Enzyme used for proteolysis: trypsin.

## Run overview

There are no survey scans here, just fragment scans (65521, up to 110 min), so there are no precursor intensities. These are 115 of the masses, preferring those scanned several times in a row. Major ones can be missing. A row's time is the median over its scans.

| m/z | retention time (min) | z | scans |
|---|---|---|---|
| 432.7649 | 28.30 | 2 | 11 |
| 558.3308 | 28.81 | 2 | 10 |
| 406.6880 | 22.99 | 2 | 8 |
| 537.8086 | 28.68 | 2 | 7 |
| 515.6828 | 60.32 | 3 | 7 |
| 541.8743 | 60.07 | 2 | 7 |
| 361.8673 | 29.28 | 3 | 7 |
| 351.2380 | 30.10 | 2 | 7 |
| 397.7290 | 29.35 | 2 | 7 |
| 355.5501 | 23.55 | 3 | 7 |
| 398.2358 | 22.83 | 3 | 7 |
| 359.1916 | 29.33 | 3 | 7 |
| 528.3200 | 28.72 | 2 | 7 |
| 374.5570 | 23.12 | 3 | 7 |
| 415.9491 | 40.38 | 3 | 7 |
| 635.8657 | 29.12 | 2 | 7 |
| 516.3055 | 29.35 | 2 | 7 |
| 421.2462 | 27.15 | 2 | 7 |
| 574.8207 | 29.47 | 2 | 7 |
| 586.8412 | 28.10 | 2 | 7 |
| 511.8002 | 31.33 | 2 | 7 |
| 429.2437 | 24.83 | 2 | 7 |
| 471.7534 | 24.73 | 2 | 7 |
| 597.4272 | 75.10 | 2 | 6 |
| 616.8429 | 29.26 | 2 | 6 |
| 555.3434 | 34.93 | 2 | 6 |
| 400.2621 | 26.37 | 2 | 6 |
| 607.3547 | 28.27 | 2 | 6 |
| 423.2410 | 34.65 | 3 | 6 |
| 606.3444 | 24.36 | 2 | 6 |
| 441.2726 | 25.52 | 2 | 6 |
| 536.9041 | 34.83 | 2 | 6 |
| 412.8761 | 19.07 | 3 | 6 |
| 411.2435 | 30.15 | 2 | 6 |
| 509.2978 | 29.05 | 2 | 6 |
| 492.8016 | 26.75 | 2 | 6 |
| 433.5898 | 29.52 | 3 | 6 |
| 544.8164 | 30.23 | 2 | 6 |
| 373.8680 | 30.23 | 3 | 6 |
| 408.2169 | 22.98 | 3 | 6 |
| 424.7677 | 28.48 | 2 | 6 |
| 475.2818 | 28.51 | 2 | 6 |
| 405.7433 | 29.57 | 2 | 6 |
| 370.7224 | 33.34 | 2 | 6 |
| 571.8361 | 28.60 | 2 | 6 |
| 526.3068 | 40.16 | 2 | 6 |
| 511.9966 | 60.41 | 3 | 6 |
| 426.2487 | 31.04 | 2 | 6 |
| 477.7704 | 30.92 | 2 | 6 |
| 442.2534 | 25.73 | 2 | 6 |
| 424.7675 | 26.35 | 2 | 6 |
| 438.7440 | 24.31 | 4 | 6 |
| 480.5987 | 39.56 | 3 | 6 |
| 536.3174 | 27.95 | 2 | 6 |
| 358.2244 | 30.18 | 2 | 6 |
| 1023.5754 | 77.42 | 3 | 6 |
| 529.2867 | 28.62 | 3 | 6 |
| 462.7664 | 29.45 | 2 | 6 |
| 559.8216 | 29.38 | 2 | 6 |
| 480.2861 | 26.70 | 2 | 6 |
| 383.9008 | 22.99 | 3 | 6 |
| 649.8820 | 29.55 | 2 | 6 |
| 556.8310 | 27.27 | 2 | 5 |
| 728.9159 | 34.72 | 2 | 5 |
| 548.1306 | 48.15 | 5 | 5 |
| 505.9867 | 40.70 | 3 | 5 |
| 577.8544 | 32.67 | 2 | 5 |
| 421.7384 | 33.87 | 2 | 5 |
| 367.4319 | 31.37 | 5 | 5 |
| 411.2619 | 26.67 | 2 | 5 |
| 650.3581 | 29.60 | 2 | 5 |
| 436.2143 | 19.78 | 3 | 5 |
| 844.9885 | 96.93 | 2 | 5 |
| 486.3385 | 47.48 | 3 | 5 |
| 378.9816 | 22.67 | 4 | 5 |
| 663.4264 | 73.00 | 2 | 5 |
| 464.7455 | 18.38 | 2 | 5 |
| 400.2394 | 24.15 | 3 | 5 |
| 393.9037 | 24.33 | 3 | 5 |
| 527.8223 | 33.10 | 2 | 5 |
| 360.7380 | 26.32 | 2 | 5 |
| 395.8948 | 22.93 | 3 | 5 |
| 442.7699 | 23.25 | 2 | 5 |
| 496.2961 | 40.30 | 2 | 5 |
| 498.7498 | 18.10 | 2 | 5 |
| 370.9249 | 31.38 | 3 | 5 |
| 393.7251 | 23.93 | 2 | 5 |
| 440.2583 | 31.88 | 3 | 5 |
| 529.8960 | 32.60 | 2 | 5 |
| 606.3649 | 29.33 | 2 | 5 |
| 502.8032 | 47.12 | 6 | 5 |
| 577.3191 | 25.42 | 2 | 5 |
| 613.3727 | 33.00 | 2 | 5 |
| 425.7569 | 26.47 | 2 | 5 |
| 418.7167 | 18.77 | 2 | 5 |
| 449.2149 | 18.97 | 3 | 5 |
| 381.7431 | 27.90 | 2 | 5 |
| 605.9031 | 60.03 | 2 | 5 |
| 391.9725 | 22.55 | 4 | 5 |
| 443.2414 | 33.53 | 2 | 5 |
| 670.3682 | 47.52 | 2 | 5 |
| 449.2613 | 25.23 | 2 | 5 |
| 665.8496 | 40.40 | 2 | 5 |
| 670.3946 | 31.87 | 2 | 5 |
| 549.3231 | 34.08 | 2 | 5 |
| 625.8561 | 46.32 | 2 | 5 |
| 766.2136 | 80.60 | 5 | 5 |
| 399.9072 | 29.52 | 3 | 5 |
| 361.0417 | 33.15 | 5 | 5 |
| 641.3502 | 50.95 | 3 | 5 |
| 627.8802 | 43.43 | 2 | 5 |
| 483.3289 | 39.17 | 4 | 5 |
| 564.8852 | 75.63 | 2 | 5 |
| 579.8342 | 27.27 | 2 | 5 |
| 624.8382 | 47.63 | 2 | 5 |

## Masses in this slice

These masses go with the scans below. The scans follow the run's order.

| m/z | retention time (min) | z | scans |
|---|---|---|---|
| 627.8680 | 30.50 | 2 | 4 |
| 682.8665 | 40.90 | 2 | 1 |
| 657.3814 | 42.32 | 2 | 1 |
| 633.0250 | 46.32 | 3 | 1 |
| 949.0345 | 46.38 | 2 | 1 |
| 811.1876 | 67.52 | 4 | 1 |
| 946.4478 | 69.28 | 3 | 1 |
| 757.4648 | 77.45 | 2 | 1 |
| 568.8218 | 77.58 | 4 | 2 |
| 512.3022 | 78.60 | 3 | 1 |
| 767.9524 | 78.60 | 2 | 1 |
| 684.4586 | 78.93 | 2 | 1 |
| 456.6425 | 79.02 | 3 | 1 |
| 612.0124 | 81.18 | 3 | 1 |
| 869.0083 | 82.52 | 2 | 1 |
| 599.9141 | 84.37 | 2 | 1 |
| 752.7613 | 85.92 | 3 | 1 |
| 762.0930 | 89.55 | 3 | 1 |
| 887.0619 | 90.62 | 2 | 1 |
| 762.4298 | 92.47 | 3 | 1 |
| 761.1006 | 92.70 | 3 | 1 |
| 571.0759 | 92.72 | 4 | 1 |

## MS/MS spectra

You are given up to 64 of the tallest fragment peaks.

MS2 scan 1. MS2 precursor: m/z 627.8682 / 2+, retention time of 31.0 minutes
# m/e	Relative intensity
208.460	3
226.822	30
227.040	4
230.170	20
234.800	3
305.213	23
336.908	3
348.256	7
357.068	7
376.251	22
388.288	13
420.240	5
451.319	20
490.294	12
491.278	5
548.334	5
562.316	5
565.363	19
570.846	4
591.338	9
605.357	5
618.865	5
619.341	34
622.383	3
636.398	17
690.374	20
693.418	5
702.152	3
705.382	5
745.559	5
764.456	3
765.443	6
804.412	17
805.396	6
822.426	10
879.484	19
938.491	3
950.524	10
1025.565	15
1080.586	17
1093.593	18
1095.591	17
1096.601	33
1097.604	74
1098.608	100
Leading candidate: (tmtpro)-EGAANGK(tmtpro)
How sure: unlikely
Could also be: (tmtpro)-EGAAGNK(tmtpro), unlikely
The peaks leave doubt about the order of one residue pair.
Peak annotations (top candidate): 305.213 is cleaved tag, 451.319 is y1, 804.412 is b6, 693.418 is y4, 605.357 is y3-NH3, 562.316 is b3, 491.278 is b2, 618.865 is precursor-H2O++, 622.383 is y3, 764.456 is y5

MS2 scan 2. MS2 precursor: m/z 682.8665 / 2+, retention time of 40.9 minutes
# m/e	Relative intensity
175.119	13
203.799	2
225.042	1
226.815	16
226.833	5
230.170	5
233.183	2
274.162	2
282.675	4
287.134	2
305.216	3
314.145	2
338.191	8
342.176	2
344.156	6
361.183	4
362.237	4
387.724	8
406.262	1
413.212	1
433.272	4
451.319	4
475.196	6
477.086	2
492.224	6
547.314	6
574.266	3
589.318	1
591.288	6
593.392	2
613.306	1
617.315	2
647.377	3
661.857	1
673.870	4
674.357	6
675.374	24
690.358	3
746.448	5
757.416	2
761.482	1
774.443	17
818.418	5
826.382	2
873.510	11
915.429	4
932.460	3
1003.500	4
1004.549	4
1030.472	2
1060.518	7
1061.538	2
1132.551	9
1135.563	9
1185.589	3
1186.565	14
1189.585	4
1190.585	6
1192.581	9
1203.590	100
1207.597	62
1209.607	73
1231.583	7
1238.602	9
Leading candidate: (tmtpro)-GANQVVMGER
How sure: confident
Peak annotations: 675.374 is b4, 774.443 is b5, 175.119 is y1, 873.510 is b6, 547.314 is b3, 475.196 is y4-NH3, 492.224 is y4, 591.288 is y5, 344.156 is y3-NH3, 674.357 is precursor-NH3++, 818.418 is y7, 746.448 is a5, 361.183 is y3, 433.272 is b2, 915.429 is y8-NH3, 1003.500 is y9, 362.237 is b1, 1004.549 is b7, 932.460 is y8, 647.377 is a4, 690.358 is y6, 305.216 is cleaved tag, 574.266 is y5-NH3, 314.145 is int(ANQ), 287.134 is y2-NH3, 757.416 is b5-NH3, 342.176 is int(NQV), 413.212 is int(ANQV)

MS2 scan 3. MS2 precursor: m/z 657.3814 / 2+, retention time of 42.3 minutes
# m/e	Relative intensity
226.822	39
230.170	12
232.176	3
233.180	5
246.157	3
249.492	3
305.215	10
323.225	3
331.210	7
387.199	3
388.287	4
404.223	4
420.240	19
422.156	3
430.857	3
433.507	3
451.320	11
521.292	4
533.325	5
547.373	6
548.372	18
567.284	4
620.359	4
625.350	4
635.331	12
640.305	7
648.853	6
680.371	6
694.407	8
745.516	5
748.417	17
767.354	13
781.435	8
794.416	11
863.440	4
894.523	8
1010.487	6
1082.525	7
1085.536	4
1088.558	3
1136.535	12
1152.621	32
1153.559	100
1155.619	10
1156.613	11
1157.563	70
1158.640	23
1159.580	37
Leading candidate: (tmtpro)-DLSGGEK(tmtpro)
How sure: unlikely
Peak annotations: 420.240 is b1, 451.320 is y1, 305.215 is cleaved tag, 694.407 is y4, 894.523 is y6, 781.435 is y5, 533.325 is b2, 620.359 is b3, 863.440 is b6
Likely interfering peptide: (tmtpro)-SENLYSAAR/2 at m/z 657.85, with 246.157 is y2, 404.223 is y4, 521.292 is b2, 567.284 is y5, 635.331 is b3, 680.371 is y6, 748.417 is b4, 794.416 is y7

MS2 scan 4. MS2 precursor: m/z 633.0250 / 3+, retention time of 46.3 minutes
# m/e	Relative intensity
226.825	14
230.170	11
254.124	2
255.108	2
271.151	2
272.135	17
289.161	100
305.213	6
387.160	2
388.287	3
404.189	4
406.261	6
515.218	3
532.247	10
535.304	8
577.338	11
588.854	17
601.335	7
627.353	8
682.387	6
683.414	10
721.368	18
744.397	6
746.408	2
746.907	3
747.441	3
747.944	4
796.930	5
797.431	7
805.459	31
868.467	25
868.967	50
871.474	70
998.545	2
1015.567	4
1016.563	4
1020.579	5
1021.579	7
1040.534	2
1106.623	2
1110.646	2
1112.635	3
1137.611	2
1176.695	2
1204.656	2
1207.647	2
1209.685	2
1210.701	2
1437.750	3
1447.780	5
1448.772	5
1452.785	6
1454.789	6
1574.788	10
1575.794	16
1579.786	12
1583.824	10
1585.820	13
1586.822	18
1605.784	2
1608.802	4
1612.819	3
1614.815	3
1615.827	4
Leading candidate: (tmtpro)-TEADK(tmtpro)LVQDNR
How sure: confident
Peak annotations: 289.161 is y2, 721.368 is b4, 588.854 is y7++, 272.135 is y2-NH3, 577.338 is b5++, 532.247 is y4, 683.414 is b7++, 627.353 is precursor-NH3+++, 535.304 is b2, 305.213 is cleaved tag, 406.261 is b1, 744.397 is y6, 404.189 is y3, 747.944 is b8++ M+1, 747.441 is b8++, 746.907 is y10++ M+1, 515.218 is y4-NH3, 1176.695 is y7, 387.160 is y3-NH3, 746.408 is y10++, 271.151 is y2-H2O

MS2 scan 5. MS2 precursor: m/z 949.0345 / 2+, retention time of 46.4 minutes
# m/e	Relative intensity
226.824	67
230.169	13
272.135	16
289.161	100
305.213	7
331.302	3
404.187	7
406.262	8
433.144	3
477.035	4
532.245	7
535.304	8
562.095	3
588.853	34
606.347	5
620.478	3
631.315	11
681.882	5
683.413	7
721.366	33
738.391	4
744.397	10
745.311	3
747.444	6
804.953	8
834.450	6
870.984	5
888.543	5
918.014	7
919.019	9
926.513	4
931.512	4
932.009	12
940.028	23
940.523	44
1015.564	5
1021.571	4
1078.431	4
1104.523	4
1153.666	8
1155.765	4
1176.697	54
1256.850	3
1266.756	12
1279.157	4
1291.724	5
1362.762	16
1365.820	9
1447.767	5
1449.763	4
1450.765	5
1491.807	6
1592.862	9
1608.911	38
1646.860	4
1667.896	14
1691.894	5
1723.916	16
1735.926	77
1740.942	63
Same neutral mass as scan 4, in a different charge state and at about the same time. Recurring here: scan 4's b7++, b8++, y2, y3, y4, y6, y7 and y7++.
Leading candidate: (tmtpro)-TEADK(tmtpro)LVQDNR
How sure: confident
Peak annotations: 289.161 is y2, 1176.697 is y7, 940.523 is precursor-NH3++, 1608.911 is b9, 588.853 is y7++, 721.366 is b4, 940.028 is precursor-H2O++, 272.135 is y2-NH3, 1362.762 is y9, 1266.756 is b6, 631.315 is y5, 744.397 is y6, 1365.820 is b7, 406.262 is b1, 535.304 is b2, 804.953 is b9++, 1153.666 is b5, 683.413 is b7++, 404.187 is y3, 305.213 is cleaved tag, 532.245 is y4, 747.444 is b8++, 1491.807 is y10, 681.882 is y9++, 606.347 is b3, 1291.724 is y8

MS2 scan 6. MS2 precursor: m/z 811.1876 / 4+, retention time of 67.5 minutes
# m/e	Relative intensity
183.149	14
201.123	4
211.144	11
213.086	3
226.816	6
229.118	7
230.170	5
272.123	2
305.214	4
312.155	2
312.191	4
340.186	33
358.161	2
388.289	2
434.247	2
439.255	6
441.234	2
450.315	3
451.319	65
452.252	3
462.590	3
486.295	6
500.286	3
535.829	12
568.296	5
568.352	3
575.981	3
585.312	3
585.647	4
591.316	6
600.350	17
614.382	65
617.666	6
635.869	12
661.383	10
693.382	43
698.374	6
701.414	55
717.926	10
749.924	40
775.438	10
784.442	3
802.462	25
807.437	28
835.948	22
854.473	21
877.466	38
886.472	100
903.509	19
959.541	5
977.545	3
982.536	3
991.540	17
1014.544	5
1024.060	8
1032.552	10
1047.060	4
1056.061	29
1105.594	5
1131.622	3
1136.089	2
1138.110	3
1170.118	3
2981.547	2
Leading candidate: (tmtpro)-M(ox)SK(tmtpro)VEADLN(deam)GTPIEVETTSYK(tmtpro)
How sure: confident
Peak annotations: 886.472 is b11++, 451.319 is y1, 614.382 is y2, 701.414 is y3, 693.382 is b7++, 749.924 is b8++, 877.466 is b11-H2O++, 340.186 is int(PIE), 1056.061 is b14++, 807.437 is b9++, 802.462 is y4, 835.948 is b10++, 903.509 is y5, 991.540 is b13++, 600.350 is b5++, 183.149 is int(PI-CO), 535.829 is b4++, 635.869 is b6++, 211.144 is int(PI), 1032.552 is y6, 229.118 is int(VE), 439.255 is int(PIEV), 698.374 is y20++++, 486.295 is b3++, 1105.594 is b15++, 1014.544 is y6-H2O, 568.296 is int(PIEVE), 201.123 is int(VE-CO), 305.214 is cleaved tag, 312.191 is int(TPI), 1047.060 is b14-H2O++, 1170.118 is b16++, 452.252 is b1, 982.536 is b13-H2O++, 1131.622 is y7, 441.234 is int(TPIE), 1136.089 is y18++, 358.161 is int(EVE)

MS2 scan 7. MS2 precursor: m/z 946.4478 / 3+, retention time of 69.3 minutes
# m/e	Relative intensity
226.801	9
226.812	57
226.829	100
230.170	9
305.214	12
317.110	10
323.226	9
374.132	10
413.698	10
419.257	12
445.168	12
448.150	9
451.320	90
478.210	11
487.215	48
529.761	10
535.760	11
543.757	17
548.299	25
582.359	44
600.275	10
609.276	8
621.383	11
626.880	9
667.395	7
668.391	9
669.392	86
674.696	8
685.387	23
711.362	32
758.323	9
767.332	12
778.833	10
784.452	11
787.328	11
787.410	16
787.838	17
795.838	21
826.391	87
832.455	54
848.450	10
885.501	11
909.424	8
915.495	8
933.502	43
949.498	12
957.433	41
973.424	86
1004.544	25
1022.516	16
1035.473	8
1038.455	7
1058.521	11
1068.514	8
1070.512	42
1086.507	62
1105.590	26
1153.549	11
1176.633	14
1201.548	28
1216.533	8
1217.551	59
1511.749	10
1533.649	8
Leading candidate: (tmtpro)-NEYDM(ox)LMSNDGAATATYSMK(tmtpro)
How sure: probable
Peak annotations: 451.320 is y1, 826.391 is b4, 669.392 is y3, 973.424 is b5, 1086.507 is b6, 1217.551 is b7, 832.455 is y4, 582.359 is y2, 933.502 is y5, 711.362 is b3, 1105.590 is y7, 1004.544 is y6, 548.299 is b2, 1022.516 is b6-CH4SO, 1176.633 is y8, 419.257 is b1, 305.214 is cleaved tag, 1153.549 is b7-CH4SO, 1058.521 is a6, 317.110 is int(SND), 374.132 is int(SNDG), 448.150 is int(MSND), 909.424 is b5-CH4SO, 915.495 is y5-H2O, 1533.649 is b10

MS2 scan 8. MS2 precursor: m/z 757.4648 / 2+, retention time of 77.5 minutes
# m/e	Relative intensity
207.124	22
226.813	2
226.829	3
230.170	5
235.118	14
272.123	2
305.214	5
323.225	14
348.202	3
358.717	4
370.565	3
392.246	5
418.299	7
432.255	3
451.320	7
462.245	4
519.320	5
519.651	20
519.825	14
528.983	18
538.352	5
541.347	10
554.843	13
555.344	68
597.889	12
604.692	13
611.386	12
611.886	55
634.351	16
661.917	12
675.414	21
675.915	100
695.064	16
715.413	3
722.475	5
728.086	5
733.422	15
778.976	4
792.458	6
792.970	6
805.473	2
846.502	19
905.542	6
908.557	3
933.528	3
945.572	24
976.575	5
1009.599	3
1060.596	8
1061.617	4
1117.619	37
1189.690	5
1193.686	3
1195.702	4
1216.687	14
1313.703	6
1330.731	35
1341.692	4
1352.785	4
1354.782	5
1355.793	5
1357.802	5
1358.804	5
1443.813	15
Leading candidate: (tmtpro)-SLTWLASK(tmtpro)
How sure: probable
Peak annotations: 451.320 is y1, 792.458 is b4, 905.542 is b5, 538.352 is y2, 392.246 is b1, 305.214 is cleaved tag, 976.575 is b6, 722.475 is y4, 908.557 is y5, 1009.599 is y6

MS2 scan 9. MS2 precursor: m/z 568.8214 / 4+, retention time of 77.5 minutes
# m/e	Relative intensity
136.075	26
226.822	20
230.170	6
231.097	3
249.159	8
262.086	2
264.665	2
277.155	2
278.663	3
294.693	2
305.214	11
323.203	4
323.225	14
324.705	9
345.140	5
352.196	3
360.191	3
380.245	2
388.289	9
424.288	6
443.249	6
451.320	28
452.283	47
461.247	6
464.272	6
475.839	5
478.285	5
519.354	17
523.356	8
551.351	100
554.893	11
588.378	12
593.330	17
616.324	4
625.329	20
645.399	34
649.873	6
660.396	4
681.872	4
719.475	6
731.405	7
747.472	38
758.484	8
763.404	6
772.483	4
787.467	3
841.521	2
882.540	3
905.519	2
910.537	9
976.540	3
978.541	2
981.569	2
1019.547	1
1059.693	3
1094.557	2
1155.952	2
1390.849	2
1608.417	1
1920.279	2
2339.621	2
Leading candidate: (tmtpro)-FVPVYITENM(ox)IGHK(tmtpro)
How sure: confident
Peak annotations: 551.351 is b2, 452.283 is b1, 747.472 is b4, 645.399 is y3, 451.320 is y1, 136.075 is immonium Y, 625.329 is y8++, 593.330 is y8-CH4SO++, 588.378 is y2, 305.214 is cleaved tag, 910.537 is b5, 758.484 is y4, 523.356 is a2, 249.159 is int(YI-CO), 731.405 is y10-CH4SO++, 719.475 is a4, 424.288 is a1, 649.873 is y9-CH4SO++, 763.404 is y10++, 345.140 is int(TEN), 616.324 is y8-H2O++, 681.872 is y9++, 323.203 is y3++, 360.191 is int(PVY), 882.540 is a5, 231.097 is int(TE), 262.086 is int(NM(ox)), 294.693 is y2++, 841.521 is y5-CH4SO, 905.519 is y5, 277.155 is int(YI)

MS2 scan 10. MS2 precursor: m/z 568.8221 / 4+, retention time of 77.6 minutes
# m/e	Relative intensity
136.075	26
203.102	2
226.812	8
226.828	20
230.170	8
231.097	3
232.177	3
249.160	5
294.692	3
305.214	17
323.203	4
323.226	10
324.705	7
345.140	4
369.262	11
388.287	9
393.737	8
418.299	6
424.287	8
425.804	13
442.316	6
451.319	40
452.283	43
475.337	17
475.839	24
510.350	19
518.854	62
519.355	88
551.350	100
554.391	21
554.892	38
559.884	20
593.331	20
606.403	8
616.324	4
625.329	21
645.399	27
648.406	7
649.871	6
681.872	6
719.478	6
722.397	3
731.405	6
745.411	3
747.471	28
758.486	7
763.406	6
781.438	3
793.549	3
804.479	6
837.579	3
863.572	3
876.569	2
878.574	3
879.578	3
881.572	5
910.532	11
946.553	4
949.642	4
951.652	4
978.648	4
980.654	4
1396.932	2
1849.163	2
The same precursor as scan 9 and at about the same time. The peaks in common include scan 9's y1, y2++, y3, y3++, y4, y8++, y9++ and y10++.
Leading candidate: (tmtpro)-FVPVYITENM(ox)IGHK(tmtpro)
How sure: confident
Peak annotations: 551.350 is b2, 452.283 is b1, 451.319 is y1, 747.471 is b4, 645.399 is y3, 136.075 is immonium Y, 625.329 is y8++, 593.331 is y8-CH4SO++, 305.214 is cleaved tag, 910.532 is b5, 424.287 is a1, 758.486 is y4, 648.406 is b3, 731.405 is y10-CH4SO++, 681.872 is y9++, 763.406 is y10++, 719.478 is a4, 649.871 is y9-CH4SO++, 345.140 is int(TEN), 616.324 is y8-H2O++, 323.203 is y3++, 294.692 is y2++

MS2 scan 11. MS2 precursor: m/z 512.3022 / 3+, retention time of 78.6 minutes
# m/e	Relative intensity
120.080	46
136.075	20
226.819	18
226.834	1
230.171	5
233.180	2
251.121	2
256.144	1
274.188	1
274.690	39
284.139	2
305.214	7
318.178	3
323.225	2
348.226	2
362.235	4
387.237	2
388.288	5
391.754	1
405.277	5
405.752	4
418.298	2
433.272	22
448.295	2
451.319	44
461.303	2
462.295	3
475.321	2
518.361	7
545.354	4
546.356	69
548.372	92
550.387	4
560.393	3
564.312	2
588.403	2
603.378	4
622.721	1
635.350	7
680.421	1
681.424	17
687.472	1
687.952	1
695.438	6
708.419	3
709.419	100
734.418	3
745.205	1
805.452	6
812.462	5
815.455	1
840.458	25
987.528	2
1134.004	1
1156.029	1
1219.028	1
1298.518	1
Leading candidate: (tmtpro)-GALYMFPK(tmtpro)
How sure: confident
Peak annotations: 709.419 is b4, 548.372 is y2, 546.356 is b3, 120.080 is immonium F, 451.319 is y1, 274.690 is y2++, 840.458 is b5, 433.272 is b2, 136.075 is immonium Y, 681.424 is a4, 305.214 is cleaved tag, 518.361 is a3, 695.438 is y3, 812.462 is a5, 405.277 is a2, 362.235 is b1, 348.226 is y3++, 987.528 is b6

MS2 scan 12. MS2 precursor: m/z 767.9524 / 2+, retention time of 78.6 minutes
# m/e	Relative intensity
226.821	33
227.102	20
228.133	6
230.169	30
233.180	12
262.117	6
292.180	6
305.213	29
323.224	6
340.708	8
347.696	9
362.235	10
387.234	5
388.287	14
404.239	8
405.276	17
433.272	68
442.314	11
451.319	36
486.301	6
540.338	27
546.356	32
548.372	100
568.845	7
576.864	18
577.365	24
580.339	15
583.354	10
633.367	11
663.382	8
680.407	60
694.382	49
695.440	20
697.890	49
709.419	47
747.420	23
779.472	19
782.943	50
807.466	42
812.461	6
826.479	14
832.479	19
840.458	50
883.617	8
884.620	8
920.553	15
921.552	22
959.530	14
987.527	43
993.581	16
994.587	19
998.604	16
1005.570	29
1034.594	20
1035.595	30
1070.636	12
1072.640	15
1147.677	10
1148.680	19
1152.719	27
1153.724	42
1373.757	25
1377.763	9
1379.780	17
Same neutral mass as scan 11, at another charge and at about the same time. Recurring here: that scan's b2, b3, b4, b5, b6, y1, y2 and y3.
Leading candidate: (tmtpro)-GALYMFPK(tmtpro)
How sure: confident
Peak annotations: 548.372 is y2, 433.272 is b2, 840.458 is b5, 709.419 is b4, 987.527 is b6, 451.319 is y1, 546.356 is b3, 305.213 is cleaved tag, 695.440 is y3, 405.276 is a2, 959.530 is a6, 826.479 is y4, 362.235 is b1, 812.461 is a5
Likely interfering peptide: (tmtpro)-QFNLLNLPGDK(tmtpro)K(tmtpro)/3 at m/z 767.14, with 580.339 is b2, 694.382 is b3, 807.466 is b4, 883.617 is y2, 920.553 is b5, 1034.594 is b6, 1147.677 is b7, 1152.719 is y5

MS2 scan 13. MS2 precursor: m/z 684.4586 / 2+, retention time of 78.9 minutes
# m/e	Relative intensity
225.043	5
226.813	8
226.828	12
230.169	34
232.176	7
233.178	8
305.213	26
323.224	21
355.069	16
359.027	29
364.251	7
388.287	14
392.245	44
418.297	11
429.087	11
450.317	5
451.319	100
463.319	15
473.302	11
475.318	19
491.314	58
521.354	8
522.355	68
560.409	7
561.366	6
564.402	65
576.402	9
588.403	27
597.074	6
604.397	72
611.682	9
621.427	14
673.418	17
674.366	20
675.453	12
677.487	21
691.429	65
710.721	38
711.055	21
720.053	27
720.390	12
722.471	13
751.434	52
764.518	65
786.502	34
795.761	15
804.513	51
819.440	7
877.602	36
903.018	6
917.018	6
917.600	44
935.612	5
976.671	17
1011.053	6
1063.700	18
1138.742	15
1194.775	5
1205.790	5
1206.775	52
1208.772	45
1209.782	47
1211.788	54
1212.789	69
Leading candidate: (tmtpro)-SVLSLIK(tmtpro)
How sure: possible
Could also be: (tmtpro)-SVISILK(tmtpro), unlikely
The sequence fits with Ile and with Leu.
Peak annotations (top candidate): 451.319 is y1, 604.397 is b3, 764.518 is y4, 691.429 is b4, 564.402 is y2, 491.314 is b2, 804.513 is b5, 917.600 is b6, 392.245 is b1, 877.602 is y5, 786.502 is b5-H2O, 305.213 is cleaved tag, 677.487 is y3, 976.671 is y6, 673.418 is b4-H2O, 463.319 is a2, 675.453 is precursor-H2O++, 473.302 is b2-H2O, 576.402 is a3, 364.251 is a1

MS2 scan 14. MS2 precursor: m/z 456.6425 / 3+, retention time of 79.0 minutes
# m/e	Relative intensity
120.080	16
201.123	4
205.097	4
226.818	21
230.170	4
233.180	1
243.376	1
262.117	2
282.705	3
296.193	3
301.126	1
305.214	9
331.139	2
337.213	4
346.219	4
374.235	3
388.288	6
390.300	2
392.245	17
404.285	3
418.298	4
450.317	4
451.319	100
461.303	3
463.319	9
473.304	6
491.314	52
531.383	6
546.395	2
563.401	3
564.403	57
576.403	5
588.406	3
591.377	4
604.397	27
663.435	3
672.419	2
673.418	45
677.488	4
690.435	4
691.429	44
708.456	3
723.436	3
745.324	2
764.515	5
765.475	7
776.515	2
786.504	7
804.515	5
Leading candidate: (tmtpro)-SVLSLIK(tmtpro)
How sure: possible
Could also be: (tmtpro)-SVISILK(tmtpro), unlikely
The sequence fits with Ile and with Leu.
Peak annotations (top candidate): 451.319 is y1, 564.403 is y2, 491.314 is b2, 673.418 is b4-H2O, 691.429 is b4, 604.397 is b3, 392.245 is b1, 463.319 is a2, 305.214 is cleaved tag, 786.504 is b5-H2O, 473.304 is b2-H2O, 804.515 is b5, 764.515 is y4, 576.403 is a3, 677.488 is y3, 201.123 is int(LS), 663.435 is a4, 282.705 is y2++, 776.515 is a5, 546.395 is y2-H2O

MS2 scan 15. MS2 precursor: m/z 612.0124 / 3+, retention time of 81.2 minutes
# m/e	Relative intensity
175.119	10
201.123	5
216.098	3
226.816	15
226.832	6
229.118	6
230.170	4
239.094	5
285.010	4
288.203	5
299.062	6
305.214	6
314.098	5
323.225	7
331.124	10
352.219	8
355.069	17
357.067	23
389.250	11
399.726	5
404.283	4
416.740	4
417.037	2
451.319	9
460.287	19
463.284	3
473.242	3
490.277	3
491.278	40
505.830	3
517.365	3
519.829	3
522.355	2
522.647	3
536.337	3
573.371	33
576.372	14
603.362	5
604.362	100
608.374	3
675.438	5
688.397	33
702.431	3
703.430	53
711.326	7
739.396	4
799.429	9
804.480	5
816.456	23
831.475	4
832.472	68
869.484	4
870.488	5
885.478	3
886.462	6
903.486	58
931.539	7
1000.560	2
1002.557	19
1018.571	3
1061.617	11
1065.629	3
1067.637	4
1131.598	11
Leading candidate: (tmtpro)-GELVEVSQDLATIR
How sure: confident
Peak annotations: 604.362 is b3, 832.472 is b5, 903.486 is y8, 703.430 is b4, 491.278 is b2, 688.397 is y6, 573.371 is y5, 816.456 is y7, 1002.557 is y9, 460.287 is y4, 576.372 is a3, 1131.598 is y10, 389.250 is y3, 331.124 is int(SQD), 175.119 is y1, 799.429 is y7-NH3, 931.539 is b6, 305.214 is cleaved tag, 229.118 is int(VE), 886.462 is y8-NH3, 804.480 is a5, 201.123 is int(VE-CO), 675.438 is a4, 399.726 is y7-H2O++, 288.203 is y2, 885.478 is y8-H2O, 216.098 is int(SQ), 463.284 is a2, 1018.571 is b7, 1000.560 is b7-H2O

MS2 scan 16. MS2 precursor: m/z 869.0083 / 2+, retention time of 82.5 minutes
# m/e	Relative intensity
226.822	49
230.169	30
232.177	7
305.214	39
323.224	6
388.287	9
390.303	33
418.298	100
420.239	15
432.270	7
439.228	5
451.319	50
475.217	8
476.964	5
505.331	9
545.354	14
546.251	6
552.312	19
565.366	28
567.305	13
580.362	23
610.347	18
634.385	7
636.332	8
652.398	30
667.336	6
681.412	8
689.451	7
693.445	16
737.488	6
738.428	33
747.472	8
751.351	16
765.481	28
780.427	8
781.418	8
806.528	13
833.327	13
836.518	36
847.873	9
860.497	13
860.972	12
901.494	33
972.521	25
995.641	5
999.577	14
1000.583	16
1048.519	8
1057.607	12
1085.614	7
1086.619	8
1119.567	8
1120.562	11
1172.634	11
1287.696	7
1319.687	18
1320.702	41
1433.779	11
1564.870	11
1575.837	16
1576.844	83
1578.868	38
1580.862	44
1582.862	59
Leading candidate: (tmtpro)-IFSLAYGTEK(tmtpro)
How sure: confident
Peak annotations: 418.298 is b1, 451.319 is y1, 305.214 is cleaved tag, 836.518 is b5, 390.303 is a1, 901.494 is y5, 738.428 is y4, 652.398 is b3, 565.366 is b2, 765.481 is b4, 972.521 is y6, 580.362 is y2, 1000.583 is b6 M+1, 999.577 is b6, 860.497 is precursor-NH3++, 681.412 is y3, 1086.619 is y7 M+1, 747.472 is b4-H2O, 634.385 is b3-H2O, 1085.614 is y7, 737.488 is a4

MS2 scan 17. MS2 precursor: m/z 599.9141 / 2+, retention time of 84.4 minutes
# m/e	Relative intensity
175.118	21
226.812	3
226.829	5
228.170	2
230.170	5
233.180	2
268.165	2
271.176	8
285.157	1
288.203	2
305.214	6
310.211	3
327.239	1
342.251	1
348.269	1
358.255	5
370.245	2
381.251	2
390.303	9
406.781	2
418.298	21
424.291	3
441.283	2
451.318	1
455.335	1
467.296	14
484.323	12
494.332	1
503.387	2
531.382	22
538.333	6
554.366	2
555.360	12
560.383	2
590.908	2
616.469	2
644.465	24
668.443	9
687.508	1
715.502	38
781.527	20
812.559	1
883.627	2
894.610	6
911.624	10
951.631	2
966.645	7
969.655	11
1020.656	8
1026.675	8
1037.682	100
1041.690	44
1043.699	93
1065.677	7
Leading candidate: (tmtpro)-LLIAPVLR
How sure: confident
Peak annotations: 715.502 is b4, 644.465 is b3, 531.382 is b2, 418.298 is b1, 175.118 is y1, 781.527 is y7, 467.296 is y4-NH3, 484.323 is y4, 555.360 is y5, 911.624 is b6, 668.443 is y6, 390.303 is a1, 271.176 is y2-NH3, 305.214 is cleaved tag, 538.333 is y5-NH3, 310.211 is int(PVL), 381.251 is int(IAPV), 370.245 is y3-NH3, 268.165 is int(APV), 616.469 is a3, 590.908 is precursor-H2O++, 288.203 is y2, 503.387 is a2, 883.627 is a6, 812.559 is b5, 687.508 is a4

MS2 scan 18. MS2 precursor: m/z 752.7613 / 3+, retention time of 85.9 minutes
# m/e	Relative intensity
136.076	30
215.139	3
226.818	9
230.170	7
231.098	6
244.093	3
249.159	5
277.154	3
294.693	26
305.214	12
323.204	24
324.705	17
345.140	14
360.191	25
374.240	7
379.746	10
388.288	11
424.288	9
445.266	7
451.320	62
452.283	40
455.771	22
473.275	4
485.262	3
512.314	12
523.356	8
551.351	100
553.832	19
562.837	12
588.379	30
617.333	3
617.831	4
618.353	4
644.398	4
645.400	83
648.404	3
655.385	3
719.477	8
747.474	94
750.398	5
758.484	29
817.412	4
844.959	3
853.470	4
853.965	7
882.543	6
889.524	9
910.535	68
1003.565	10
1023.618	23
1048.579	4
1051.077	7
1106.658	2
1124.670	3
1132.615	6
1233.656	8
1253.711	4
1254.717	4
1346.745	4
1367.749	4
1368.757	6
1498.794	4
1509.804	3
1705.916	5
Relative to scan 9, this peptide measures about 15.99 Da lighter. Recurring here: that scan's b4, b5, y1, y2, y2++, y3, y3++ and y4. Shifted by that mass, divided by the ion's charge: that scan's y5 to 889.524, y8++ to 617.333.
Leading candidate: (tmtpro)-FVPVYITENMIGHK(tmtpro)
How sure: confident
Peak annotations: 551.351 is b2, 747.474 is b4, 645.400 is y3, 910.535 is b5, 451.320 is y1, 452.283 is b1, 136.076 is immonium Y, 588.379 is y2, 758.484 is y4, 294.693 is y2++, 360.191 is int(PVY), 323.204 is y3++, 1023.618 is b6, 345.140 is int(TEN), 305.214 is cleaved tag, 1003.565 is y6, 379.746 is y4++, 889.524 is y5, 424.288 is a1, 1233.656 is y8, 719.477 is a4, 523.356 is a2, 445.266 is y5++, 853.965 is y12++ M+1, 1132.615 is y7, 882.543 is a5, 231.098 is int(TE), 1368.757 is b9 M+1, 1705.916 is y12, 249.159 is int(YI-CO), 1367.749 is b9, 853.470 is y12++, 1254.717 is b8 M+1, 617.831 is y8++ M+1, 1346.745 is y9, 1498.794 is b10, 1253.711 is b8, 473.275 is int(PVYI), 1124.670 is b7, 617.333 is y8++, 1509.804 is y10, 648.404 is b3, 215.139 is int(IT), 277.154 is int(YI), 244.093 is int(EN), 844.959 is y12-NH3++, 1106.658 is b7-H2O

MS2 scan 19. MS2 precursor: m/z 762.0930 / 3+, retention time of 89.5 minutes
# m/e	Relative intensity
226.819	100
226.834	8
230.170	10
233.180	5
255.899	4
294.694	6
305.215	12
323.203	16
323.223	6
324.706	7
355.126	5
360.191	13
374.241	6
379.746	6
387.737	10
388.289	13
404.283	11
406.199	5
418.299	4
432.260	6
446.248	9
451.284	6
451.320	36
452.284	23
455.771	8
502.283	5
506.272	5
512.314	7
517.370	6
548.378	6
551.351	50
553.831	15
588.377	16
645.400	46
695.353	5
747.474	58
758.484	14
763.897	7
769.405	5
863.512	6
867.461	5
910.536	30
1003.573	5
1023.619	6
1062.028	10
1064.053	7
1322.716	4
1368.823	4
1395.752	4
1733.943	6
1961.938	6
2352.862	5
Compared with scan 18, this peptide measures about 28.00 Da heavier. Recurring here: scan 18's y1, y2, y2++, y3, y3++, y4, y4++ and y6. Moved by the same mass, divided by the ion's charge: scan 18's b9 to 1395.752, y12++ to 867.461.
Leading candidate: (tmtpro)-FVPVYIT(fo)ENMIGHK(tmtpro)
How sure: probable
Peak annotations: 747.474 is b4, 551.351 is b2, 645.400 is y3, 451.320 is y1, 910.536 is b5, 452.284 is b1, 588.377 is y2, 323.203 is y3++, 758.484 is y4, 360.191 is int(PVY), 305.215 is cleaved tag, 1023.619 is b6, 379.746 is y4++, 294.694 is y2++, 769.405 is y10++, 406.199 is int(YIT(fo)), 1003.573 is y6, 502.283 is y6++, 867.461 is y12++, 1395.752 is b9

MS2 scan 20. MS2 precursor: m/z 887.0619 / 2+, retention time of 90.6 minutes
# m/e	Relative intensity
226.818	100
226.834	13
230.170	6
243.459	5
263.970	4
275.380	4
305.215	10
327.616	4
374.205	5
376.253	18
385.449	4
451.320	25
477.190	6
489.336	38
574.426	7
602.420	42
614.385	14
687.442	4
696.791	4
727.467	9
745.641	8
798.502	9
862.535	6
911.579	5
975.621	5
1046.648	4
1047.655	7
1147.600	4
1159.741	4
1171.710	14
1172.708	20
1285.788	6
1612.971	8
Leading candidate: (tmtpro)-ALLPYLALYK(tmtpro)
How sure: confident
Peak annotations: 602.420 is b3, 489.336 is b2, 451.320 is y1, 1172.708 is y7 M+1, 376.253 is b1, 614.385 is y2, 1171.710 is y7, 305.215 is cleaved tag, 798.502 is y4, 727.467 is y3, 574.426 is a3, 862.535 is b5, 374.205 is int(LPY), 975.621 is b6, 1159.741 is b8, 1046.648 is b7

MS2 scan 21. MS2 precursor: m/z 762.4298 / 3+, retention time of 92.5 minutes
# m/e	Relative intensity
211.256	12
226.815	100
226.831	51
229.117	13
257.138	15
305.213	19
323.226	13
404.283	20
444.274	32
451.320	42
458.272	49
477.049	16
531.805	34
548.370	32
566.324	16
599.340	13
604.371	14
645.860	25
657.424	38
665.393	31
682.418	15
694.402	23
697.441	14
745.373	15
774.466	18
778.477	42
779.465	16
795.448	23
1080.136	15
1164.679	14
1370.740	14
Leading candidate: (tmtpro)-W(kyn)AVIHFIDSITENK(tmtpro)
How sure: probable
Peak annotations: 458.272 is b5++, 451.320 is y1, 778.477 is b4, 531.805 is b6++, 665.393 is b3, 645.860 is b8++, 694.402 is y3, 795.448 is y4, 305.213 is cleaved tag, 566.324 is b2, 1370.740 is y9

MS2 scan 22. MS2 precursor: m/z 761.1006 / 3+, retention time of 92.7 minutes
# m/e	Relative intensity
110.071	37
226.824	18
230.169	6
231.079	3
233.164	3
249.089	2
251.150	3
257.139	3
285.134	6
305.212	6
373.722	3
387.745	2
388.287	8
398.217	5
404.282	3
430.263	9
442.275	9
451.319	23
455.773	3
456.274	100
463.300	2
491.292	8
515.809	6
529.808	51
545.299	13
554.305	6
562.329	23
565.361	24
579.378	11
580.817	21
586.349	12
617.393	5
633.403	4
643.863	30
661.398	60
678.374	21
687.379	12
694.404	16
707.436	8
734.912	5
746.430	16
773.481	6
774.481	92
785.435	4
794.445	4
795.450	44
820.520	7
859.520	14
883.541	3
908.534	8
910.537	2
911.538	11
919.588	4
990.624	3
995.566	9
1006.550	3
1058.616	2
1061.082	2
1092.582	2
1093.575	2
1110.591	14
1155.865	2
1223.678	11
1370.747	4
Against scan 21, the neutral mass is about 3.99 Da lighter. Shared peaks include that scan's y1, y3, y4 and y9. Shifted by that mass, divided by the ion's charge: that scan's b2 to 562.329, b3 to 661.398, b4 to 774.481, b5++ to 456.274, b6++ to 529.808.
Leading candidate: (tmtpro)-WAVIHFIDSITENK(tmtpro)
How sure: confident
Peak annotations: 456.274 is b5++, 774.481 is b4, 661.398 is b3, 529.808 is b6++, 795.450 is y4, 110.071 is immonium H, 643.863 is b8++, 565.361 is y2, 451.319 is y1, 562.329 is b2, 678.374 is b9-H2O++, 694.404 is y3, 1110.591 is y7, 586.349 is b7++, 687.379 is b9++, 911.538 is b5, 1223.678 is y8, 995.566 is y6, 491.292 is b1, 908.534 is y5, 305.212 is cleaved tag, 285.134 is int(HF), 734.912 is b10-H2O++, 398.217 is int(IHF), 633.403 is a3, 785.435 is b11-H2O++, 1370.747 is y9, 794.445 is b11++, 257.139 is int(HF-CO), 883.541 is a5, 251.150 is int(IH), 463.300 is a1, 1093.575 is y7-NH3, 1092.582 is y7-H2O, 1058.616 is b6
Likely interfering peptide: (tmtpro)-AGIAEIM(ox)TALAVLQQK(tmtpro)/3 at m/z 761.12, with 579.378 is y2, 617.393 is b4, 707.436 is y3, 746.430 is b5, 820.520 is y4, 859.520 is b6, 919.588 is y5, 990.624 is y6, 1006.550 is b7

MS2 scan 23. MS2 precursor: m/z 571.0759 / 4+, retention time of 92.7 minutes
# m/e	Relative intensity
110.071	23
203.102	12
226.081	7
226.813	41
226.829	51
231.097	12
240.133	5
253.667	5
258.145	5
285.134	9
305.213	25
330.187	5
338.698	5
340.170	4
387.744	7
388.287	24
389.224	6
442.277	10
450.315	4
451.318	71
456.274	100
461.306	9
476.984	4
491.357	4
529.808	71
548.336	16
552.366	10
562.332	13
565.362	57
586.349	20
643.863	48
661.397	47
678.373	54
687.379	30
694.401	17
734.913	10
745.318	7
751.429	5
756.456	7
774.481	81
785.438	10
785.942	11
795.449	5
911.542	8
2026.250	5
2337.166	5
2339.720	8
Same neutral mass as scan 22, at another charge and at about the same time. Shared peaks include scan 22's b6++, b7++, b8++, b9++, y1, y2, y3 and y4.
Leading candidate: (tmtpro)-WAVIHFIDSITENK(tmtpro)
How sure: confident
Peak annotations: 456.274 is b5++, 774.481 is b4, 451.318 is y1, 529.808 is b6++, 565.362 is y2, 678.373 is b9-H2O++, 643.863 is b8++, 661.397 is b3, 687.379 is b9++, 305.213 is cleaved tag, 110.071 is immonium H, 586.349 is b7++, 694.401 is y3, 548.336 is y2-NH3, 562.332 is b2, 231.097 is int(TE), 203.102 is int(TE-CO), 785.942 is b11-H2O++ M+1, 734.913 is b10-H2O++, 785.438 is b11-H2O++, 285.134 is int(HF), 911.542 is b5, 389.224 is y4-H2O++, 338.698 is y3-H2O++, 795.449 is y4

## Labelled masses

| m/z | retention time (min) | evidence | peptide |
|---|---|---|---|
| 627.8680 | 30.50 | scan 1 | (tmtpro)-EGAANGK(tmtpro) (only a guess) |
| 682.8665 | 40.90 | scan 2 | (tmtpro)-GANQVVMGER |
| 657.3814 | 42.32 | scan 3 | (tmtpro)-DLSGGEK(tmtpro) (only a guess) |
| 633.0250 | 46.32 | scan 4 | (tmtpro)-TEADK(tmtpro)LVQDNR |
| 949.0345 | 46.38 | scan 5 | (tmtpro)-TEADK(tmtpro)LVQDNR |
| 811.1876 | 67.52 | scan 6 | (tmtpro)-M(ox)SK(tmtpro)VEADLN(deam)GTPIEVETTSYK(tmtpro) |
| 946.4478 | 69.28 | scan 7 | (tmtpro)-NEYDM(ox)LMSNDGAATATYSMK(tmtpro) |
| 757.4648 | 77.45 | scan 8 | (tmtpro)-SLTWLASK(tmtpro) |
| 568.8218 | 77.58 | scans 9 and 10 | (tmtpro)-FVPVYITENM(ox)IGHK(tmtpro) |
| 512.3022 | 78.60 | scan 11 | (tmtpro)-GALYMFPK(tmtpro) |
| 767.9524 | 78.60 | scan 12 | (tmtpro)-GALYMFPK(tmtpro) |
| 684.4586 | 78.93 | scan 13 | (tmtpro)-SVLSLIK(tmtpro) (I or L uncertain) |
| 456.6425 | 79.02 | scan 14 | (tmtpro)-SVLSLIK(tmtpro) (I or L uncertain) |
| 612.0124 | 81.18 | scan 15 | (tmtpro)-GELVEVSQDLATIR |
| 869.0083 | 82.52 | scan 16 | (tmtpro)-IFSLAYGTEK(tmtpro) |
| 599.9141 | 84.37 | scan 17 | (tmtpro)-LLIAPVLR |
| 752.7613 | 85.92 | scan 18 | (tmtpro)-FVPVYITENMIGHK(tmtpro) |
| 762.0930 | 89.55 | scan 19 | (tmtpro)-FVPVYIT(fo)ENMIGHK(tmtpro) |
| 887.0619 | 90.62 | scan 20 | (tmtpro)-ALLPYLALYK(tmtpro) |
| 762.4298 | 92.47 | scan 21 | (tmtpro)-W(kyn)AVIHFIDSITENK(tmtpro) |
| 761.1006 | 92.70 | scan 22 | (tmtpro)-WAVIHFIDSITENK(tmtpro) |
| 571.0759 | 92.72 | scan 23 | (tmtpro)-WAVIHFIDSITENK(tmtpro) |